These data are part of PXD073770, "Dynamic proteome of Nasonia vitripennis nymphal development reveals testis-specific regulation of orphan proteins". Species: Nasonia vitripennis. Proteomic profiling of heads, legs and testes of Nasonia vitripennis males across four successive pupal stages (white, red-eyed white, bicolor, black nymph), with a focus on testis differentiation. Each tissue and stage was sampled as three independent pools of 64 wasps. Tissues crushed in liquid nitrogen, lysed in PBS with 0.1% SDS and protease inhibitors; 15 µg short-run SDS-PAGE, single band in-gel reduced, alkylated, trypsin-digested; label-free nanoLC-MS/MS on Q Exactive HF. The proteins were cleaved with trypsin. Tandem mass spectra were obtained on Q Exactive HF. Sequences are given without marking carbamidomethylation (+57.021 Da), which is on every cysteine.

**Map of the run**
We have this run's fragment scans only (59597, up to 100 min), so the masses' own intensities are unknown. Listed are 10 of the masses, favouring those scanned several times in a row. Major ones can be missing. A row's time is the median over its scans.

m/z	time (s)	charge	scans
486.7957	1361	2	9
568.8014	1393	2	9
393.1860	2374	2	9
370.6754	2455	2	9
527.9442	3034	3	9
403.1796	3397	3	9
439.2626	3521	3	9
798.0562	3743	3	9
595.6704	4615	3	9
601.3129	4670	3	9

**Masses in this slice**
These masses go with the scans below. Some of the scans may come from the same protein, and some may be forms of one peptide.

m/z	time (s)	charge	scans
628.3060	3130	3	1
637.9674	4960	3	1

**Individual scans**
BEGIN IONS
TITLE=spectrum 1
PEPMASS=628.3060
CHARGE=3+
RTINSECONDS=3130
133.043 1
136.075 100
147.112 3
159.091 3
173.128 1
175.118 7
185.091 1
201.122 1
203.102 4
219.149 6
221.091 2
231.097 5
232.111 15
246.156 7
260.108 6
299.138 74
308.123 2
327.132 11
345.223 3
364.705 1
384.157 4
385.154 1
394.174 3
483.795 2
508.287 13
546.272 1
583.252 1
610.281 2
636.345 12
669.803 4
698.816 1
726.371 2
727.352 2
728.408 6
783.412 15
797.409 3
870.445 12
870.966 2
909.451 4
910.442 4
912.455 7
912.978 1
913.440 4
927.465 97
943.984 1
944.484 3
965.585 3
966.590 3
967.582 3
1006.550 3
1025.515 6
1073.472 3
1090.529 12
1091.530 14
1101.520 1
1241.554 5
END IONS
Suggested sequence: no confident match
A peptide near this m/z would explain some peaks: YYGSFQYVAR (2+), giving y1 175.118, y2 246.156, b2 327.132, y3 345.223, b3 384.157, y4 508.287, y5 636.345, y6 783.412, y7 870.445, y8 927.465, y9 1090.529

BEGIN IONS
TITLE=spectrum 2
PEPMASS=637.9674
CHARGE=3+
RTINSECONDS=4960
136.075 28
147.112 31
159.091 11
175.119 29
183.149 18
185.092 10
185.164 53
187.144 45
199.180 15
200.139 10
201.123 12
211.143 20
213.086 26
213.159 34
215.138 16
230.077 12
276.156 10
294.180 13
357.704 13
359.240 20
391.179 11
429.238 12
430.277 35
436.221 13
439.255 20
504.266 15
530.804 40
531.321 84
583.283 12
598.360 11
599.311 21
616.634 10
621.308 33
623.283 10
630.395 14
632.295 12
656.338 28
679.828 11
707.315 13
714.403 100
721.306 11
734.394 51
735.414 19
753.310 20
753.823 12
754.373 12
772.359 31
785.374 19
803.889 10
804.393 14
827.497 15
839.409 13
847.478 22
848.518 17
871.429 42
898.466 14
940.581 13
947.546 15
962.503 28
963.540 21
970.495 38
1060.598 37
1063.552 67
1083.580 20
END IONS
Suggested sequence: unknown
A peptide near this m/z would explain some peaks: KQEWEAVVLIPLIDEK (3+), giving y1 147.112, y2 276.156, y4 504.266, y6 714.403, b6 772.359, b7 871.429, b8 970.495, b9 1083.580

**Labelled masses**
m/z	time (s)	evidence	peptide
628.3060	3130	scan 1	unknown
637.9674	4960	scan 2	unknown